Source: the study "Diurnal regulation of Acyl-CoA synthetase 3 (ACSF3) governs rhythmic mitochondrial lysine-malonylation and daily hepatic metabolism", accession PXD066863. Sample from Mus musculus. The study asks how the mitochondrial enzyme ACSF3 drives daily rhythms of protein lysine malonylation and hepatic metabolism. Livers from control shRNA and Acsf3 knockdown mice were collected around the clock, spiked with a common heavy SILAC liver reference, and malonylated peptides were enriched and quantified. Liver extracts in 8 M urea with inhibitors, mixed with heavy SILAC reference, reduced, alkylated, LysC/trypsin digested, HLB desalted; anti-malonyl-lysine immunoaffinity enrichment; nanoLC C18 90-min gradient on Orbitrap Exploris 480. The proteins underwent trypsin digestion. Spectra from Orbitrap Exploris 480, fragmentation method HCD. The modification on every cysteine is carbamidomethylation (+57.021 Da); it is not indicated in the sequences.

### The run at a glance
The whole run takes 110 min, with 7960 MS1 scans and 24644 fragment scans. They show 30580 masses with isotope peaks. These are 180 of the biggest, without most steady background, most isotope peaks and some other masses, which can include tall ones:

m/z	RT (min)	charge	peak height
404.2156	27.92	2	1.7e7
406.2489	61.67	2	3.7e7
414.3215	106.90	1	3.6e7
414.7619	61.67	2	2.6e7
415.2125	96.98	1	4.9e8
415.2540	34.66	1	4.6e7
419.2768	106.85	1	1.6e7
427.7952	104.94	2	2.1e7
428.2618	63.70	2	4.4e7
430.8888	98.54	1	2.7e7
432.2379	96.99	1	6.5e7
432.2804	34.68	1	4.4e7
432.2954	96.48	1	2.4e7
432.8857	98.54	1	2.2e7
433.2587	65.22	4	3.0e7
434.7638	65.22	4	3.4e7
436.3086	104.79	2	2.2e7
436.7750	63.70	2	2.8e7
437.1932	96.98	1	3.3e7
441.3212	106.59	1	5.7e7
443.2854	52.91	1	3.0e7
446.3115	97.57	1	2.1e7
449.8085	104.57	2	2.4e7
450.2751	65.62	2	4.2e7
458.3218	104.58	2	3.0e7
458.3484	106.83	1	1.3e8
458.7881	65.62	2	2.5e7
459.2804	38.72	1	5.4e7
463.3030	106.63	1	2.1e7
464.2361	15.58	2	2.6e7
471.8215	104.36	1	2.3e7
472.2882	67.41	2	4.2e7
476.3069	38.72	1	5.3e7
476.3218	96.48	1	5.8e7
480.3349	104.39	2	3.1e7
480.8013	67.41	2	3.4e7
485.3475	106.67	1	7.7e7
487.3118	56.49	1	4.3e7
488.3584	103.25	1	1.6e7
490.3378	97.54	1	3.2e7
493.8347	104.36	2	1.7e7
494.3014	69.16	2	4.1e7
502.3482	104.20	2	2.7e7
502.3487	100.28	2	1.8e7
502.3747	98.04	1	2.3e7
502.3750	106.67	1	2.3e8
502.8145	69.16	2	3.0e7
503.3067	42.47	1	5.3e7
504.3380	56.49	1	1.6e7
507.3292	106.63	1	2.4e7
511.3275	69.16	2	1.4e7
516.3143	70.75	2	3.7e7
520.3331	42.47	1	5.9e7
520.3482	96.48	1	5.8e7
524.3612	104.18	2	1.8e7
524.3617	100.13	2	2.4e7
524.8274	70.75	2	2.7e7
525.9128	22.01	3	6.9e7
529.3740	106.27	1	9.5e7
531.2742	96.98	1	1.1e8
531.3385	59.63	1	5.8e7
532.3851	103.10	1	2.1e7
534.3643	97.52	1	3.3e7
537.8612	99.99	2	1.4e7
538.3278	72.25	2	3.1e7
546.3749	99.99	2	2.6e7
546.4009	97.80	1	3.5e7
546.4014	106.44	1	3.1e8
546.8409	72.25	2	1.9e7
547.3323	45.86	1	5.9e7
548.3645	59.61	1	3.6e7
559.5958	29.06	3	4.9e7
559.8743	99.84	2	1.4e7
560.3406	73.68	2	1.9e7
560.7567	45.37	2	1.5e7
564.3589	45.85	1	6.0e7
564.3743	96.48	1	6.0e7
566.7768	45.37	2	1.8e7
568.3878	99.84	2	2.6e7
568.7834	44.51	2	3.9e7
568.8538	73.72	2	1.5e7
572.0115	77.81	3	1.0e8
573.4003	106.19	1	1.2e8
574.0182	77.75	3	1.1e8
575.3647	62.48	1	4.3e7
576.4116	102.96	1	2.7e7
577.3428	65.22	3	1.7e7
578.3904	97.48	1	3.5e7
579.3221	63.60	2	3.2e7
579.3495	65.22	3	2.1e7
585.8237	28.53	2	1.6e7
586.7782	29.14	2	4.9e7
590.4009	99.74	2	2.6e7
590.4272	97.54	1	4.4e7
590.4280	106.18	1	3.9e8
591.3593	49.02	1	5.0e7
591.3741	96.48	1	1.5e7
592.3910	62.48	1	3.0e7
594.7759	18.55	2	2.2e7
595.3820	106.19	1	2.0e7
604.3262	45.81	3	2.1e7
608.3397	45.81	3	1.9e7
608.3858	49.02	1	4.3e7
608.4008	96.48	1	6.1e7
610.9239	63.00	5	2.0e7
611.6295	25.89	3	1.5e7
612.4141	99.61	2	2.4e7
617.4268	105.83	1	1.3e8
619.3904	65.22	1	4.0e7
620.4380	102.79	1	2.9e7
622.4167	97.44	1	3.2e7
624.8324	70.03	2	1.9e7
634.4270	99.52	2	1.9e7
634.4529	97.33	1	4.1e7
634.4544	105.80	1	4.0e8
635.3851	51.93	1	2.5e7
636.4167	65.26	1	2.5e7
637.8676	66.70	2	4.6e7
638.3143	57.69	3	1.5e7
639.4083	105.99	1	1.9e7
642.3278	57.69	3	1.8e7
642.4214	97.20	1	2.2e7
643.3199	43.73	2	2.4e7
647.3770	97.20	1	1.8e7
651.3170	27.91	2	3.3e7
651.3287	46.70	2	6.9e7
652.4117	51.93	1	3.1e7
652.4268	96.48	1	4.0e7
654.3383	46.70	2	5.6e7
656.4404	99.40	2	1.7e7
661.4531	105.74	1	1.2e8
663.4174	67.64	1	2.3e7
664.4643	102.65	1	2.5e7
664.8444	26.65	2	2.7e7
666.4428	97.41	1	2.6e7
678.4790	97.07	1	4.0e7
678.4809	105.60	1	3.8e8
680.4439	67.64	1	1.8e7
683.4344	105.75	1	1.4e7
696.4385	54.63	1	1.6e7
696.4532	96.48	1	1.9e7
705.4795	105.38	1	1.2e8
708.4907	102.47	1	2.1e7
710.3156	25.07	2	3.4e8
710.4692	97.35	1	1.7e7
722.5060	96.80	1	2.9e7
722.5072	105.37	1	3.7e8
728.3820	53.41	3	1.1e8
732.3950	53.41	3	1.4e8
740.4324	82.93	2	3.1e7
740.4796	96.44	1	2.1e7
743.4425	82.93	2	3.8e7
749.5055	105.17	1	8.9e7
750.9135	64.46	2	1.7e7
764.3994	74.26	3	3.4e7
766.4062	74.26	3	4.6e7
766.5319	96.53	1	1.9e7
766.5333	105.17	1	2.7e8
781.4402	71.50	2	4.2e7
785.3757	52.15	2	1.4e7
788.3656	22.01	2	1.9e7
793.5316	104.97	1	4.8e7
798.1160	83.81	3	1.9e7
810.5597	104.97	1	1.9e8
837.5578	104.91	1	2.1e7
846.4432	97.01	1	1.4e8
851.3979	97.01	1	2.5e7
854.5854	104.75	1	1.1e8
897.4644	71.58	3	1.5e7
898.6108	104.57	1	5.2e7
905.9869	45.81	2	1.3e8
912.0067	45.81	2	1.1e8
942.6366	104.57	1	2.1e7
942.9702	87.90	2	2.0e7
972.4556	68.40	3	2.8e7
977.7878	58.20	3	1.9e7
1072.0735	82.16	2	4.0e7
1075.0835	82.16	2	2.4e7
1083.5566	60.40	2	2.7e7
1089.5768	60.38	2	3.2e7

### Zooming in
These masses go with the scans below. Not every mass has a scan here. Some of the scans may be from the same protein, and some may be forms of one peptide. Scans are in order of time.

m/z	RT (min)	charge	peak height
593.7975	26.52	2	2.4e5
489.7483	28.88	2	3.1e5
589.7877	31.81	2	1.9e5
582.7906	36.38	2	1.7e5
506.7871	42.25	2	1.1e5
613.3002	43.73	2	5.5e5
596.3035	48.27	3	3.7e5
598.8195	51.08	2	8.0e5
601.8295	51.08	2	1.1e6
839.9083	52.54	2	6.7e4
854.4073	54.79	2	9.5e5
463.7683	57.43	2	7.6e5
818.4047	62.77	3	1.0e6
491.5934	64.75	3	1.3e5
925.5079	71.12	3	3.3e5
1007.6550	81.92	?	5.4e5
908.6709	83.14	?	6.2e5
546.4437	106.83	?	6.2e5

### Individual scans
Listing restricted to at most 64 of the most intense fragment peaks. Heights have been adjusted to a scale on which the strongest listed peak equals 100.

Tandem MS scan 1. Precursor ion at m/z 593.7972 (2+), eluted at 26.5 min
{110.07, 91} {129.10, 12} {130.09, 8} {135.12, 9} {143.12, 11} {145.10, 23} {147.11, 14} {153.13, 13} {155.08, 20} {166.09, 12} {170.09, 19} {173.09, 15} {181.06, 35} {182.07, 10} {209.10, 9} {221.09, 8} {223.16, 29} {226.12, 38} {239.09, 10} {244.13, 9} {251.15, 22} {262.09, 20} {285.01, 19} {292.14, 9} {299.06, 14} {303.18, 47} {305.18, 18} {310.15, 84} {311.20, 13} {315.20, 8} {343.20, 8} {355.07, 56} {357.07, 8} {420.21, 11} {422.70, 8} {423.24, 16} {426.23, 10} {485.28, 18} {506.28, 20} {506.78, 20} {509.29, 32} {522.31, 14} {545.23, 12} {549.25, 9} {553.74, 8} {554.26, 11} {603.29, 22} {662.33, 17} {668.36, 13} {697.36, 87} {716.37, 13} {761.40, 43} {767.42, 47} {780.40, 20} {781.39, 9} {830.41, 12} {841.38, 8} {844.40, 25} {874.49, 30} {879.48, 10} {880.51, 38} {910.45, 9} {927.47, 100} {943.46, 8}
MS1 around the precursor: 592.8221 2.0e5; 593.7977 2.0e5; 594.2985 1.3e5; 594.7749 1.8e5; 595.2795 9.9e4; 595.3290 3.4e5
Proposed sequence: ATAVM[Oxidation]PDGQFK[Label:13C(6)] 99%
Source protein: Peroxiredoxin-1 (Prdx1, P35700)
Labelled peaks:
y6	697.36
b3-H2O	226.12
y7	844.40
a2	145.10
y7-CH4SO	780.40
b2-H2O	155.08
y4	485.28
b2	173.09
y1	153.13
b5-CH4SO	426.23
y1-H2O	135.12
b3	244.13
b4	343.20
a4	315.20
y7++	422.70
y8	943.46

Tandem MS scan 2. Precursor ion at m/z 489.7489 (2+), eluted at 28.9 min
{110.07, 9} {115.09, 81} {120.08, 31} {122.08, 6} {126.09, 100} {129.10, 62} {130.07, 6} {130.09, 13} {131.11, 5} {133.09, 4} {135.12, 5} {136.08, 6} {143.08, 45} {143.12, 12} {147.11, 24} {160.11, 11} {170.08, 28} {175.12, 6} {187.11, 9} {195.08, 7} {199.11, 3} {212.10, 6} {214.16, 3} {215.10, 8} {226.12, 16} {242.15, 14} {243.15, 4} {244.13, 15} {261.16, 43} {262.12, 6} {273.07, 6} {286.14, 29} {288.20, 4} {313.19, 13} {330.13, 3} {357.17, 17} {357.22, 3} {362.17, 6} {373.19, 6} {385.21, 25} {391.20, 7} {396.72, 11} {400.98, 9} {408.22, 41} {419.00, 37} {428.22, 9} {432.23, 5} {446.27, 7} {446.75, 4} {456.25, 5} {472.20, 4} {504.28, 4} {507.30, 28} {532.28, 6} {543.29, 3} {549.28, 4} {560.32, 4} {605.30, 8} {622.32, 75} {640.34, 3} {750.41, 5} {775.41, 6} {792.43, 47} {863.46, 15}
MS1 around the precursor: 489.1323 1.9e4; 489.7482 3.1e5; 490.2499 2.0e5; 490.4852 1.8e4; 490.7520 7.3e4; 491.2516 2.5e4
Proposed sequence: AAK[Malonyl]DVFNK 99%
Source protein: Non-selective voltage-gated ion channel VDAC3 (Vdac3, Q60931)
Labelled peaks:
a2	115.09
y5	622.32
y1-H2O	129.10
b2	143.08
y2	261.16
y3	408.22
immonium F	120.08
b5++	286.14
y4	507.30
y1	147.11
y2-NH3	244.13
y1-NH3	130.09
DV-CO internal	187.11
DV internal	215.10
y5-NH3	605.30
y3-NH3	391.20
DVF internal	362.17
FN internal	262.12
b4	472.20
K[Malonyl]D internal	330.13

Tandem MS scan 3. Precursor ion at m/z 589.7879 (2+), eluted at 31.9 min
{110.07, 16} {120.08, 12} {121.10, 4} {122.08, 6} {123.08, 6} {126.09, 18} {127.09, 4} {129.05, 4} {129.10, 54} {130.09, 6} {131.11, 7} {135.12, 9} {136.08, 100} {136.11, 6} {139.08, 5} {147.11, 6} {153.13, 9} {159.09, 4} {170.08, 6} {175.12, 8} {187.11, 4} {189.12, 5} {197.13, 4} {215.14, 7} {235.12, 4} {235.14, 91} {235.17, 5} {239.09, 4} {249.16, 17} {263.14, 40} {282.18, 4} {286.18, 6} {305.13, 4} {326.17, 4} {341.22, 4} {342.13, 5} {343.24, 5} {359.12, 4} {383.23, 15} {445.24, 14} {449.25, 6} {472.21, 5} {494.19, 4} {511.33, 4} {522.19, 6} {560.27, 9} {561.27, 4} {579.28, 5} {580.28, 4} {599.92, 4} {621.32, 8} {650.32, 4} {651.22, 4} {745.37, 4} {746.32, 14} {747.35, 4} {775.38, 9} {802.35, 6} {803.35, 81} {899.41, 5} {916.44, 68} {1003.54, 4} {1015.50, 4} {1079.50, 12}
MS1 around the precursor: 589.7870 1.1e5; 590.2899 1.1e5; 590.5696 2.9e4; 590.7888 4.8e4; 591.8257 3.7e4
Proposed sequence: VYIGGEDYEK[Label:13C(6)] 99%
Source protein: Indolethylamine N-methyltransferase (Inmt, P40936)
Labelled peaks:
immonium Y	136.08
a2	235.14
y7	803.35
y8	916.44
b2	263.14
y6	746.32
y3	445.24
y9	1079.50
y1	153.13
y4	560.27
y1-H2O	135.12
y1-NH3	136.11
y8-NH3	899.41
GGED internal	359.12
y2	282.18

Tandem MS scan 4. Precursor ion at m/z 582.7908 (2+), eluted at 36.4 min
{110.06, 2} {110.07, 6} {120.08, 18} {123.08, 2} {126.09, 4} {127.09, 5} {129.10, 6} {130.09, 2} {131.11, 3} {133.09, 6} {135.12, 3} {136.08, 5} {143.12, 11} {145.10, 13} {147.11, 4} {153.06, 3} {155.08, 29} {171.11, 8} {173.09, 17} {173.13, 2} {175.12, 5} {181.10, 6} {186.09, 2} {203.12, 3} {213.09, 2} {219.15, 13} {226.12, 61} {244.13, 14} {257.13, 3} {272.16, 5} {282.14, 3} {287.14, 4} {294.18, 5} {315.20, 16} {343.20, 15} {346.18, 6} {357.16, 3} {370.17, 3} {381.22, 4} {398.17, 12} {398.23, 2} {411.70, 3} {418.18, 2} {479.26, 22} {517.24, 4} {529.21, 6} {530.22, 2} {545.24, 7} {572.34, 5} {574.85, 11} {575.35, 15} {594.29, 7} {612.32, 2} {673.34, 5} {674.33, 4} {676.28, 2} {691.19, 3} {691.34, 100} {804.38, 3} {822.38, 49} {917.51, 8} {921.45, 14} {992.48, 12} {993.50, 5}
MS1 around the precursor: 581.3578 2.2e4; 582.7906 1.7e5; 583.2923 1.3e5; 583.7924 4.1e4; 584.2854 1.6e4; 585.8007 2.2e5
Relative to scan 1, this peptide measures about 22.01 Da lighter. Shared peaks include scan 1's b2, b3 and b4. Shifted by that mass, divided by the ion's charge: scan 1's y7 to 822.38, y7++ to 411.70, y8 to 921.45.
Proposed sequence: ATAVMPDGQFK 99%
Source protein: Peroxiredoxin-1 (Prdx1, P35700)
Labelled peaks:
y6	691.34
b3-H2O	226.12
y7	822.38
b2-H2O	155.08
y4	479.26
immonium F	120.08
b2	173.09
a4	315.20
b4	343.20
y8	921.45
b3	244.13
a2	145.10
y9	992.48
PDGQ internal	398.17
AV-CO internal	143.12
AV internal	171.11
y5	594.29
PDGQF internal	545.24
y6++	346.18
y1-H2O	129.10
y2	294.18
y6-H2O	673.34
TAV internal	272.16
y1	147.11
y7++	411.70
y7-H2O	804.38
GQ internal	186.09
y1-NH3	130.09
PD internal	213.09

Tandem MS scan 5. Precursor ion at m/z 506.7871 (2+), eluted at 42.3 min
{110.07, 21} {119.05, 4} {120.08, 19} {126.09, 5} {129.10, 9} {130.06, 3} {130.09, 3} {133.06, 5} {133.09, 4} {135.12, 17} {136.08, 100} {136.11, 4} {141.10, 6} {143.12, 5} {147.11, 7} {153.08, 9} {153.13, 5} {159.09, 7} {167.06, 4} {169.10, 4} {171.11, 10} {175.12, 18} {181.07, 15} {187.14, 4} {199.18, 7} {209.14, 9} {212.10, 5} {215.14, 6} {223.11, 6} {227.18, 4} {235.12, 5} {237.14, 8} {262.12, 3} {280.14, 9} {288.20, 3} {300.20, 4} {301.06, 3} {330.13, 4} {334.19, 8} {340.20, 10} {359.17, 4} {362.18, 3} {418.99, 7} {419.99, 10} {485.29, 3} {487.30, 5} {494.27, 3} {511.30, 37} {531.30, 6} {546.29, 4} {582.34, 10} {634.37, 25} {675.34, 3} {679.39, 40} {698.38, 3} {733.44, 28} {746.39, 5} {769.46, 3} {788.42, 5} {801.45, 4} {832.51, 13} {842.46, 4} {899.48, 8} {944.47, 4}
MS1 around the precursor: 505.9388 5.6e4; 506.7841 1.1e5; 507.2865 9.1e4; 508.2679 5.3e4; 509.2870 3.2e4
Proposed sequence: IGYPAPNFK[Label:13C(6)] 90%
Source protein: Peroxiredoxin-1 (Prdx1, P35700)
Labelled peaks:
immonium Y	136.08
y6	679.39
y4	511.30
immonium F	120.08
y1-H2O	135.12
b2	171.11
y6++	340.20
y5	582.34
y8	899.48
PA-CO internal	141.10
PN internal	212.10
a2	143.12
y1	153.13
y2	300.20
PNF internal	359.17
y1-NH3	136.11
PA internal	169.10
y7	842.46
NF internal	262.12
y4-NH3	494.27

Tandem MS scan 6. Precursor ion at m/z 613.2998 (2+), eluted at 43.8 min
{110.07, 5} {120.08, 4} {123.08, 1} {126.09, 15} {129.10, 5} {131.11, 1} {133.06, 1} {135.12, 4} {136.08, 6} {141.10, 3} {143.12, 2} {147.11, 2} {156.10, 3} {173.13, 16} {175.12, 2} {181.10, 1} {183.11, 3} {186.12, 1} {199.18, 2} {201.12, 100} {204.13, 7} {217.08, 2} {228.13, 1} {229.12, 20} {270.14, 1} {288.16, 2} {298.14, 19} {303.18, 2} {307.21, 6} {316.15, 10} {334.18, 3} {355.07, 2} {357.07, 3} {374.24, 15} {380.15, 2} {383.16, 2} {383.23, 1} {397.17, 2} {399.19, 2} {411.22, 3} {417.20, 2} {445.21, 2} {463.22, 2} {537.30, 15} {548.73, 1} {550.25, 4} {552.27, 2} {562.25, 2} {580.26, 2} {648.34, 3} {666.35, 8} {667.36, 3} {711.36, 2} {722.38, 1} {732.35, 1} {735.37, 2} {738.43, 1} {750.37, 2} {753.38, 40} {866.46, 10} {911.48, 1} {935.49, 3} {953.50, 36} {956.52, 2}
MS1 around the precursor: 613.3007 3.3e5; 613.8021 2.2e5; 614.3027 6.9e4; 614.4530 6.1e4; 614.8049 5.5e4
Proposed sequence: DISLSEYK[Malonyl]GK 98%
Source protein: Peroxiredoxin-1 (Prdx1, P35700)
Labelled peaks:
a2	201.12
b2	229.12
b3-H2O	298.14
b3	316.15
y2	204.13
immonium Y	136.08
y1-H2O	129.10
b4-H2O	411.22
SLSE internal	417.20
y6++	399.19
a3	288.16
y1	147.11
SEY internal	380.15
y2-H2O	186.12

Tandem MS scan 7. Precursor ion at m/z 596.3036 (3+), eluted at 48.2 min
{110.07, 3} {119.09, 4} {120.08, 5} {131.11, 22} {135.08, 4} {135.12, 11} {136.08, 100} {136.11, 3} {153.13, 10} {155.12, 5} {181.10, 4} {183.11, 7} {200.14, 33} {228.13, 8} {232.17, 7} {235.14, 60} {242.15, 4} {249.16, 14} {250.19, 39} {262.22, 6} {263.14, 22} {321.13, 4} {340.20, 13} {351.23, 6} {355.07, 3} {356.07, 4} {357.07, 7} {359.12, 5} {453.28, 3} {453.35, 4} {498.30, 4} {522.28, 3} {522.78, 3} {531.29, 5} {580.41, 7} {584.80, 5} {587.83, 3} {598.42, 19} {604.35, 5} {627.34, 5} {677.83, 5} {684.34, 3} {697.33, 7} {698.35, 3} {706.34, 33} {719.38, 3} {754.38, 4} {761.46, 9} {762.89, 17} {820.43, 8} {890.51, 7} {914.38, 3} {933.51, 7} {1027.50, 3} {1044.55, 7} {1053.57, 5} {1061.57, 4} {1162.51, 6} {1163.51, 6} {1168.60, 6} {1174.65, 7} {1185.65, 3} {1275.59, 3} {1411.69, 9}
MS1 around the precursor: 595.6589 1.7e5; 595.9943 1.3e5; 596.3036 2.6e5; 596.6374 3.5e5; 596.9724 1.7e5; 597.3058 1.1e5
Relative to scan 3, the neutral mass is about 608.33 Da heavier. Recurring here: scan 3's b2 and y1. Moved by the same mass: that scan's y2 to 890.51 (y7 here), y3 to 1053.57 (y8 here), y4 to 1168.60 (y9 here), y7 to 1411.69 (y12 here).
Proposed sequence: VYIGGEDYEK[Label:13C(6)]EFTPK[Label:13C(6)] 99%
Source protein: Indolethylamine N-methyltransferase (Inmt, P40936)
Labelled peaks:
immonium Y	136.08
a2	235.14
y2	250.19
y12++	706.34
b2	263.14
y13++	762.89
y1-H2O	135.12
y1	153.13
y12	1411.69
y6	761.46
IGG internal	228.13
y7	890.51
y12-H2O++	697.33
y2-H2O	232.17
y9	1168.60
y3	351.23
y8	1053.57
y11++	677.83
immonium F	120.08
y5	627.34
y9++	584.80
GGED internal	359.12
y4	498.30
y13-NH3++	754.38
y1-NH3	136.11

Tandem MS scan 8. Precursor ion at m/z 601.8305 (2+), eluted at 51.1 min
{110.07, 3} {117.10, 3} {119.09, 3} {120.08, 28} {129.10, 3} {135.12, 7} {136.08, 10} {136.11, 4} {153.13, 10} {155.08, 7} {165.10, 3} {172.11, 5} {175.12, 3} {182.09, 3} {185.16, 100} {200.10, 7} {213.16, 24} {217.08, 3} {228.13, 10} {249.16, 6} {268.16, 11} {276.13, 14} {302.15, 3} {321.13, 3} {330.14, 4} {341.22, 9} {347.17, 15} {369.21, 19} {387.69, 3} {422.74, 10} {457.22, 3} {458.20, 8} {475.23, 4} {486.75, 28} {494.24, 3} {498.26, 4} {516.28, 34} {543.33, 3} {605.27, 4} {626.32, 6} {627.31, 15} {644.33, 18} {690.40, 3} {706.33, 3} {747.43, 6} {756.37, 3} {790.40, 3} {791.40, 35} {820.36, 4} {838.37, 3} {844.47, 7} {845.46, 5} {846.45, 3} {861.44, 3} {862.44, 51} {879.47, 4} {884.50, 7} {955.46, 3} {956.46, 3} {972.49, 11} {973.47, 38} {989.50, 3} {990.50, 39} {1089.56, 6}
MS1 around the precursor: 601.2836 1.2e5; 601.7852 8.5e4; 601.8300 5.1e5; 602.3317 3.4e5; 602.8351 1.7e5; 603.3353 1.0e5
Proposed sequence: LVQAFQFTDK[Label:13C(6)] 99%
Source protein: Peroxiredoxin-1 (Prdx1, P35700)
Labelled peaks:
a2	185.16
y7	862.44
y8	990.50
y8-NH3	973.47
y6	791.40
y4	516.28
immonium F	120.08
y8-H2O++	486.75
b2	213.16
y3	369.21
y5	644.33
QAF internal	347.17
y5-NH3	627.31
FQ internal	276.13
y2	268.16
y8-H2O	972.49
y1	153.13
VQ internal	228.13
b3	341.22
y1-H2O	135.12
QA internal	200.10
y5-H2O	626.32
y9	1089.56
QA-CO internal	172.11
y4-H2O	498.26
QAFQ internal	475.23
y1-NH3	136.11
y6-NH3++	387.69
AFQF internal	494.24
TD internal	217.08

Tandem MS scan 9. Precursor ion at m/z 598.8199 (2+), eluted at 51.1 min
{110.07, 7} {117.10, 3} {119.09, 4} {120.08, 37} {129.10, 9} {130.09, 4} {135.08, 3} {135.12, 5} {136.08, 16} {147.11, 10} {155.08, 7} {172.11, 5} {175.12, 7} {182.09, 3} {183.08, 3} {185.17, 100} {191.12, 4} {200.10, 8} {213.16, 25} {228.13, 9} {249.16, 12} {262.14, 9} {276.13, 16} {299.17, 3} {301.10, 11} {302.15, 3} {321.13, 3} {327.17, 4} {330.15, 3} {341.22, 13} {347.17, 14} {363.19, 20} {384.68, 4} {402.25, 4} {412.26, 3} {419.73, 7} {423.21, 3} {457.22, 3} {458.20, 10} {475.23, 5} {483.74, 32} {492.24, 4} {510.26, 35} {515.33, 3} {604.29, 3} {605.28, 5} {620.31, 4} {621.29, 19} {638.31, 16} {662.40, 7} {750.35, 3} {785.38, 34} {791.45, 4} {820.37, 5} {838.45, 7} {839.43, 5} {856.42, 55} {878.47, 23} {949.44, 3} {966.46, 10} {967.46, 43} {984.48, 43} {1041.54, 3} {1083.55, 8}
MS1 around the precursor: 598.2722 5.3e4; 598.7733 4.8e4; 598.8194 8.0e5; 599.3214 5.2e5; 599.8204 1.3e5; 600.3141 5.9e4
Against scan 8, this peptide measures about 6.02 Da lighter. Shared peaks include that scan's b2 and b3. Moved by the same mass: scan 8's y1 to 147.11, y2 to 262.14, y3 to 363.19, y4 to 510.26, y5 to 638.31.
Proposed sequence: LVQAFQFTDK 99%
Source protein: Peroxiredoxin-1 (Prdx1, P35700)
Labelled peaks:
a2	185.17
y7	856.42
y8	984.48
y8-NH3	967.46
immonium F	120.08
y4	510.26
y6	785.38
y8-H2O++	483.74
b2	213.16
y3	363.19
y5-NH3	621.29
y5	638.31
FQ internal	276.13
QAF internal	347.17
b3	341.22
y1	147.11
y8-H2O	966.46
y1-H2O	129.10
VQ internal	228.13
y2	262.14
QA internal	200.10
y9	1083.55
QAFQ internal	475.23
QA-CO internal	172.11
y5-H2O	620.31
y1-NH3	130.09
y6-NH3++	384.68
VQA internal	299.17
b4	412.26

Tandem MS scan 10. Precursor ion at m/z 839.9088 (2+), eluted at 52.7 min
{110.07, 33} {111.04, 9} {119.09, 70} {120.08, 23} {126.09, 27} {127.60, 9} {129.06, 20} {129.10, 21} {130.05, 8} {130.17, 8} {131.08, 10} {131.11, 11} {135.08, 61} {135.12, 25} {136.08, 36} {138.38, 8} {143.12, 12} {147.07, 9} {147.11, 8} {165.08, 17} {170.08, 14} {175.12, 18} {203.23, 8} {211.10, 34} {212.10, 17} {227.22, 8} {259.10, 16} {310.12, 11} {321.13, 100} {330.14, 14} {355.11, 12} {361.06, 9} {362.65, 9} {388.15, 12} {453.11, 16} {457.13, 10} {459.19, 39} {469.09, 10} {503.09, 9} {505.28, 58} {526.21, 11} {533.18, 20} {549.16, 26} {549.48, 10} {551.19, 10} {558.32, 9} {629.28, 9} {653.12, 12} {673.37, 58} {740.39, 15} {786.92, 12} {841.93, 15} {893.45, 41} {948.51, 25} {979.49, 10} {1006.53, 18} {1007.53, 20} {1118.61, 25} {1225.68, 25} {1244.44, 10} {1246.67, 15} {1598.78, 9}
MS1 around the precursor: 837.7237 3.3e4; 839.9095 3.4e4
Proposed sequence: [Acetyl]-SSGNAK[Malonyl]IGYPAPNFK 99%
Source protein: Peroxiredoxin-1 (Prdx1, P35700)
Labelled peaks:
y6	673.37
y4	505.28
y8	893.45
b5	459.19
immonium Y	136.08
immonium F	120.08
y1-H2O	129.10
y9 isotope	1007.53
y9	1006.53
SGN internal	259.10
SGNA internal	330.14
b4	388.15
y1	147.11
b1	130.05

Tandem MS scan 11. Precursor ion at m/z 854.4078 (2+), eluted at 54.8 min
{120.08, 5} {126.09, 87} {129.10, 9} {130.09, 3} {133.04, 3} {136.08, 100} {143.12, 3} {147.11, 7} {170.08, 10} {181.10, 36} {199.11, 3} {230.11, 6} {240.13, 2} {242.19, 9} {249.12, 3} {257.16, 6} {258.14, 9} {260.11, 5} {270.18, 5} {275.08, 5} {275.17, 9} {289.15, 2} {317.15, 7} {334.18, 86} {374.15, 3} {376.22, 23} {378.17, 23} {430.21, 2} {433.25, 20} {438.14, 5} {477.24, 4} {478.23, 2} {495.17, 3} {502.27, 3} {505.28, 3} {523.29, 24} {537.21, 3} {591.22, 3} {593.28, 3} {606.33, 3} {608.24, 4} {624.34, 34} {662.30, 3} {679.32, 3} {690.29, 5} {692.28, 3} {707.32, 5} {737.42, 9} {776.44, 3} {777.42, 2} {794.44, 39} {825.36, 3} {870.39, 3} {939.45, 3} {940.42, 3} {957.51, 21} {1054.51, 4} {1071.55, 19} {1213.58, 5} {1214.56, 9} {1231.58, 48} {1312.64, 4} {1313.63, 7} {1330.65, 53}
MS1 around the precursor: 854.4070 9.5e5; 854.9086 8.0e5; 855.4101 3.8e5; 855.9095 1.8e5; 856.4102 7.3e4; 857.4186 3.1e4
Proposed sequence: YK[Malonyl]VCNYGLTFTQK 99%
Source protein: Non-selective voltage-gated ion channel VDAC3 (Vdac3, Q60931)
Labelled peaks:
immonium Y	136.08
YGL internal	334.18
y11	1330.65
y10	1231.58
y7	794.44
y5	624.34
y4	523.29
b2	378.17
y3	376.22
y8	957.51
y9	1071.55
y10-NH3	1214.56
y2	275.17
y2-NH3	258.14
y6	737.42
y1-H2O	129.10
y11-NH3	1313.63
y1	147.11
y2-H2O	257.16
TQ internal	230.11
immonium F	120.08
CN internal	275.08
y10-H2O	1213.58
CNY internal	438.14
VC internal	260.11
y11-H2O	1312.64
b3	477.24
y9-NH3	1054.51
y5-H2O	606.33
y4-H2O	505.28
VCNY internal	537.21
VCN internal	374.15
y1-NH3	130.09
CNYG internal	495.17
immonium C(cam)	133.04
TF internal	249.12
y7-NH3	777.42
TFTQ internal	478.23

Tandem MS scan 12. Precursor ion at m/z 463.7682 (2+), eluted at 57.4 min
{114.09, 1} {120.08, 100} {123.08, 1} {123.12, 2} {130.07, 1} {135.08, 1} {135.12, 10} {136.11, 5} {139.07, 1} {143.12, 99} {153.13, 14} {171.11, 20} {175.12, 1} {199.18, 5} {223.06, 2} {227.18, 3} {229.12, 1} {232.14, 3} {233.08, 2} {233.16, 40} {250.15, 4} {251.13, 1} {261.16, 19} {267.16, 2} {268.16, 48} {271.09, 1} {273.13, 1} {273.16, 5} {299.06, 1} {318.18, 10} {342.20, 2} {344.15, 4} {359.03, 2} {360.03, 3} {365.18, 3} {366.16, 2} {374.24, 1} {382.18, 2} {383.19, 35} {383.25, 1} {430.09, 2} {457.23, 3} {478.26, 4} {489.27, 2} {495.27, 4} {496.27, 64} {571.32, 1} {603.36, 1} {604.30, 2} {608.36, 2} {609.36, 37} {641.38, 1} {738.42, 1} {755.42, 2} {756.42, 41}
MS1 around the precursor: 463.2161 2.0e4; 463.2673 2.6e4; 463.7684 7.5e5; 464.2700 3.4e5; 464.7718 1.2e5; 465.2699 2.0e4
Proposed sequence: GLFIIDDK[Label:13C(6)] 99%
Source protein: Peroxiredoxin-1 (Prdx1, P35700) (or a close relative)
Labelled peaks:
immonium F	120.08
a2	143.12
y4	496.27
y2	268.16
y6	756.42
LF-CO internal	233.16
y5	609.36
y3	383.19
b2	171.11
LF internal	261.16
y1	153.13
y1-H2O	135.12
b3	318.18
II-CO internal	199.18
y1-NH3	136.11
IDD internal	344.15
y4-H2O	478.26
y2-H2O	250.15
II internal	227.18
y3-H2O	365.18
IIDD internal	457.23
FIID internal	489.27
y3-NH3	366.16
IID internal	342.20
LFI internal	374.24
y2-NH3	251.13
ID internal	229.12

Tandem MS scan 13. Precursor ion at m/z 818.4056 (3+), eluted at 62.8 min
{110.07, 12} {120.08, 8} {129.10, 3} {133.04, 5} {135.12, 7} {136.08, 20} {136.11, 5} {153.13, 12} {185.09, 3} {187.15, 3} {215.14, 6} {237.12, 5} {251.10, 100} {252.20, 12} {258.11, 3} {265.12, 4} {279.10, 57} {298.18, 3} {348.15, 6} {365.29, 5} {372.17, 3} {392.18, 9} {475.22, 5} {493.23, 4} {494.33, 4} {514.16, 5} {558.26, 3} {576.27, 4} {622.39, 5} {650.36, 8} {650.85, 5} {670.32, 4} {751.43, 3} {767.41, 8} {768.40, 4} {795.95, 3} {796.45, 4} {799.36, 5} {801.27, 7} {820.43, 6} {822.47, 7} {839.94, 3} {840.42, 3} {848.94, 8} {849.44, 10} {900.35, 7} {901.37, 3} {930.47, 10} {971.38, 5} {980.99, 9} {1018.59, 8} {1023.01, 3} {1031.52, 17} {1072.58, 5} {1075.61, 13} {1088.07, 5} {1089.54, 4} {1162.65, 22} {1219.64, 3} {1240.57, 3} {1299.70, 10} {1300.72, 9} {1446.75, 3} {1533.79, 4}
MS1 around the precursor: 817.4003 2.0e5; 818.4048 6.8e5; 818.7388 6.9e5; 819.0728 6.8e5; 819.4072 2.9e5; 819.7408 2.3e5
Proposed sequence: DYLTTYYSFHSGPVAEQEIVK[Label:13C(6)] 99%
Source protein: Indolethylamine N-methyltransferase (Inmt, P40936)
Labelled peaks:
a2	251.10
b2	279.10
y11	1162.65
immonium Y	136.08
y18++	1031.52
y10	1075.61
immonium H	110.07
y1	153.13
y2	252.20
y15++ isotope	849.44
y12	1299.70
y16++	930.47
b3	392.18
y17++	980.99
y15++	848.94
immonium F	120.08
y12++	650.36
y14++	767.41
y9	1018.59
y7	822.47
y1-H2O	135.12
LT internal	215.14
y1-NH3	136.11
b4-H2O	475.22
y19++	1088.07
y5	622.39
y3	365.29
TY-CO internal	237.12
b4	493.23
b5-H2O	576.27
y14	1533.79
TY internal	265.12
y4	494.33
y15-H2O++	839.94
y15-NH3++	840.42
y18-NH3++	1023.01
SFH internal	372.17
y13	1446.75
y6	751.43
LT-CO internal	187.15
EQ internal	258.11

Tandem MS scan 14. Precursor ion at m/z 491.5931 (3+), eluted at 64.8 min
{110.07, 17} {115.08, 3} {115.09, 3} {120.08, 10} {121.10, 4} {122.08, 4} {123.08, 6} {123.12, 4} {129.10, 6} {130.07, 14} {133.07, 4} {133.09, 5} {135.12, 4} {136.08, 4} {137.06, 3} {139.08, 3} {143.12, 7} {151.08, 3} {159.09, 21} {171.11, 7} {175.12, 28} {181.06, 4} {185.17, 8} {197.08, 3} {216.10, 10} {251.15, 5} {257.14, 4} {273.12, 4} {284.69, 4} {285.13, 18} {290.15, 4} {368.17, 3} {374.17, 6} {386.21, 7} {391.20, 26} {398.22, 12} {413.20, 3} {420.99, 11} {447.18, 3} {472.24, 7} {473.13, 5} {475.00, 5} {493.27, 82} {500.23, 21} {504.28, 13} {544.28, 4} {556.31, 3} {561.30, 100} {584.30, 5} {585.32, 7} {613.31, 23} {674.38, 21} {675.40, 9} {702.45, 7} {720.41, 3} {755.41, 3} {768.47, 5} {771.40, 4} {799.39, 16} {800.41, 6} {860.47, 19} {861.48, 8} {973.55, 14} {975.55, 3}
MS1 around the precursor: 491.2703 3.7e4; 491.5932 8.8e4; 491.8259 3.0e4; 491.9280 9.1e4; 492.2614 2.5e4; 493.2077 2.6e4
Proposed sequence: SQFHIWIGLTDR 99%
Source protein: Asialoglycoprotein receptor 2 (Asgr2, P24721)
Labelled peaks:
y5	561.30
y1	175.12
y3	391.20
b5	613.31
immonium W	159.09
y6	674.38
b4	500.23
y7	860.47
FH internal	285.13
immonium H	110.07
b6	799.39
y8	973.55
y4	504.28
FHI internal	398.22
immonium F	120.08
b2	216.10
a5	585.32
a4	472.24
IG-CO internal	143.12
IG internal	171.11
y3-NH3	374.17
FHIW internal	584.30
HI internal	251.15
y5-NH3	544.28
FH-CO internal	257.14
y2	290.15
y2-NH3	273.12

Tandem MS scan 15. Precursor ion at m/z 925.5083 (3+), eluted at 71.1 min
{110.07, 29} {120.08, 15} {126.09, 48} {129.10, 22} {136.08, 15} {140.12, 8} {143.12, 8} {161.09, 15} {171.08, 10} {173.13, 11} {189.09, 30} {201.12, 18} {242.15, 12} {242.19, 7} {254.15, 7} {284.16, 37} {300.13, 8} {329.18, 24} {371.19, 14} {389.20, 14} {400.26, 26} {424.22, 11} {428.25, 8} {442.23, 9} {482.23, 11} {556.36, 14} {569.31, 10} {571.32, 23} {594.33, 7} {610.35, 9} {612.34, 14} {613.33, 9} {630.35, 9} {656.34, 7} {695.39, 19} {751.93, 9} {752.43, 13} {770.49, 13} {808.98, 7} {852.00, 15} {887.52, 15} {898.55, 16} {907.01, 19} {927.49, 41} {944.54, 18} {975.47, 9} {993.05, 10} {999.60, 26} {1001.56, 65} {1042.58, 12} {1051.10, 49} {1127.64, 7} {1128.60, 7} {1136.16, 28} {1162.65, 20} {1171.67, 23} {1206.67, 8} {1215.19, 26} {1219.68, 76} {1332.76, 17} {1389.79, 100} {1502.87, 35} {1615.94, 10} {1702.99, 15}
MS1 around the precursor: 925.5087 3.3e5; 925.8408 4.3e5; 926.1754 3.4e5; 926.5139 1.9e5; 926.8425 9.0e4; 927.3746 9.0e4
Proposed sequence: TSLSAK[Malonyl]VNNASLIGLGYTQTLRPGVK 99%
Source protein: Non-selective voltage-gated ion channel VDAC3 (Vdac3, Q60931)
Labelled peaks:
y13	1389.79
y11	1219.68
y19++	1001.56
y20++	1051.10
b3-H2O	284.16
y14	1502.87
b2	189.09
y4	400.26
y9	999.60
y1-H2O	129.10
y10	1162.65
y13++	695.39
SL internal	201.12
y18++	944.54
y12	1332.76
y8	898.55
immonium Y	136.08
y17++	887.52
y16	1702.99
a2	161.09
y16++	852.00
y5	556.36
b4	389.20
b4-H2O	371.19
y14++ isotope	752.43
y7	770.49
y20-NH3++	1042.58
SL-CO internal	173.13
y15	1615.94
b2-H2O	171.08
y19-NH3++	993.05
y11++	610.35
y14++	751.93
b5-H2O	442.23
NNA internal	300.13
b6-H2O	656.34
PGV internal	254.15

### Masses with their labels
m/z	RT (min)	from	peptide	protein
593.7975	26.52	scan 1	ATAVM[Oxidation]PDGQFK[Label:13C(6)]	Prdx1
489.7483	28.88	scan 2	AAK[Malonyl]DVFNK	Vdac3
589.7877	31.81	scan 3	VYIGGEDYEK[Label:13C(6)]	Inmt
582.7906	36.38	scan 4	ATAVMPDGQFK	Prdx1
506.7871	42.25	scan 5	IGYPAPNFK[Label:13C(6)]	Prdx1
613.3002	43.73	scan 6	DISLSEYK[Malonyl]GK	Prdx1
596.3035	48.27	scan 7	VYIGGEDYEK[Label:13C(6)]EFTPK[Label:13C(6)]	Inmt
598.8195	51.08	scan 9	LVQAFQFTDK	Prdx1
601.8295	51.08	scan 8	LVQAFQFTDK[Label:13C(6)]	Prdx1
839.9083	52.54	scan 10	[Acetyl]-SSGNAK[Malonyl]IGYPAPNFK	Prdx1
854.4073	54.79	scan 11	YK[Malonyl]VCNYGLTFTQK	Vdac3
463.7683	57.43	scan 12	GLFIIDDK[Label:13C(6)]	Prdx1 (or a close relative)
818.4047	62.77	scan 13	DYLTTYYSFHSGPVAEQEIVK[Label:13C(6)]	Inmt
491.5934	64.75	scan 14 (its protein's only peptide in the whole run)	SQFHIWIGLTDR	Asgr2 (rests on one peptide)
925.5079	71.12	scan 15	TSLSAK[Malonyl]VNNASLIGLGYTQTLRPGVK	Vdac3
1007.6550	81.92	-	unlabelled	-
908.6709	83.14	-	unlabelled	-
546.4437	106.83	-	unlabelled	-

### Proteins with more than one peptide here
- Scans 1, 4, 5, 6, 8, 9, 10 and 12: 6 peptides of Peroxiredoxin-1 (Prdx1, P35700). These scans cover residues 2-37, 129-136 and 159-168 of its 199 residues. 1 of the peptides could also come from a close relative.
- Scans 2, 11 and 15: 3 peptides of Non-selective voltage-gated ion channel VDAC3 (Vdac3, Q60931). These scans cover residues 13-20, 62-74 and 231-256 of its 283 residues.
- Scans 3, 7 and 13: 3 peptides of Indolethylamine N-methyltransferase (Inmt, P40936). These scans cover residues 5-40 of its 264 residues.